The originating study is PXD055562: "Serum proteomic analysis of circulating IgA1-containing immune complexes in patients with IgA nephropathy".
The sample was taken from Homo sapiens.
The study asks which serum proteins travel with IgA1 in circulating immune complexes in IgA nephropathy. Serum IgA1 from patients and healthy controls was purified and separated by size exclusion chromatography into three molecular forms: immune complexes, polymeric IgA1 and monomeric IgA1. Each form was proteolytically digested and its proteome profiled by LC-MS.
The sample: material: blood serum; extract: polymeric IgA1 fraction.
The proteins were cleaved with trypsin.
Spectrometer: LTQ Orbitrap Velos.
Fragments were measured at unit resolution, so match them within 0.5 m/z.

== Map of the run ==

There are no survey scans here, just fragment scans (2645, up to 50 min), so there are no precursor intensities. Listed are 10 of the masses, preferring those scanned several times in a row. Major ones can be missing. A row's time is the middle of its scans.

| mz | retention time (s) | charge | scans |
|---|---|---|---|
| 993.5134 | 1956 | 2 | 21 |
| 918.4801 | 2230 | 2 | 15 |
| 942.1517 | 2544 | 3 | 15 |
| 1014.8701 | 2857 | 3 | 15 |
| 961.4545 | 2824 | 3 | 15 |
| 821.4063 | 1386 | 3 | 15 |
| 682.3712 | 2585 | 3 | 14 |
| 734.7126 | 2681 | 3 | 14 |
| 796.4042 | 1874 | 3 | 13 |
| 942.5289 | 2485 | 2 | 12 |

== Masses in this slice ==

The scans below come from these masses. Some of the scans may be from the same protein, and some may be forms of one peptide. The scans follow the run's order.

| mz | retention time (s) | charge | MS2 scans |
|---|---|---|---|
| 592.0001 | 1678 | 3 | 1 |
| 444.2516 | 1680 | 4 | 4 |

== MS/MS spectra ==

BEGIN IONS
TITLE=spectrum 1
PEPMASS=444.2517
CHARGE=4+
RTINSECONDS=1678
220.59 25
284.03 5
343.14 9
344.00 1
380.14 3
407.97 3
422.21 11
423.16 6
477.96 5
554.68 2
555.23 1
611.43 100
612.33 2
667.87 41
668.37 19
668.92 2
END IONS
Top hit: GGVQVLLQQWIEYIK
Probability: 60%
Interpreted peaks: no assignments

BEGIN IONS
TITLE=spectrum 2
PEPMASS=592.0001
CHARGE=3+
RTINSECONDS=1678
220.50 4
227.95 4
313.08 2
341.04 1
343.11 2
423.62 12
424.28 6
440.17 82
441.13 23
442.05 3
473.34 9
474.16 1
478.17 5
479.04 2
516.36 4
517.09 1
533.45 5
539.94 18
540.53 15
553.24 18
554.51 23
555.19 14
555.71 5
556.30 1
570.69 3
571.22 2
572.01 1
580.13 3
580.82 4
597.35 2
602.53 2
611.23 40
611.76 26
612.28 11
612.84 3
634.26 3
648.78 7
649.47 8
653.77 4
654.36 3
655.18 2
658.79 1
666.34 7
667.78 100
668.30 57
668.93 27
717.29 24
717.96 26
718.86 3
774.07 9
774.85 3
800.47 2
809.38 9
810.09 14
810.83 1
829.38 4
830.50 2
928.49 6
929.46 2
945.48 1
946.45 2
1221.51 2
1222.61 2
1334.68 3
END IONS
Top hit: GGVQVLLQQWIEYIK
Probability: 90%
Interpreted peaks: 423.62 = y3; 611.23 = y9^2+; 717.29 = y11^2+; 554.51 = b6 or y8^2+; 667.78 = y10^2+ or b7

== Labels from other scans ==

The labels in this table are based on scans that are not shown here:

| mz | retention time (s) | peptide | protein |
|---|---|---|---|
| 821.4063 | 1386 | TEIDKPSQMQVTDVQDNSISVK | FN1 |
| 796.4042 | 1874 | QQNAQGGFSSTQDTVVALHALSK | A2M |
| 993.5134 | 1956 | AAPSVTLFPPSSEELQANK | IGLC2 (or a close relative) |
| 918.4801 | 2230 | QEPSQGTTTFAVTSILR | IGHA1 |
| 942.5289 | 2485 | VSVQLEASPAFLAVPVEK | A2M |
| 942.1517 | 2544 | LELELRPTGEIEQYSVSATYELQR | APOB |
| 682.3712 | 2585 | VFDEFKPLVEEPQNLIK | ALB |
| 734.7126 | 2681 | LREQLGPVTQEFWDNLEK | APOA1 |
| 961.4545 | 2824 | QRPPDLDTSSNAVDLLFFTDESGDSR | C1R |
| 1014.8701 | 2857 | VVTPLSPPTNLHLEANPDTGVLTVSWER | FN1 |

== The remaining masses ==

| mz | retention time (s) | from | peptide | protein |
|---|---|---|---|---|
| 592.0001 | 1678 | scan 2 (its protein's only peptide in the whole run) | GGVQVLLQQWIEYIK | CUL4B (rests on one peptide) |
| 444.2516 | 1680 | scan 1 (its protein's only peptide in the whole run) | GGVQVLLQQWIEYIK (uncertain) | CUL4B, if the peptide is right (rests on one peptide) |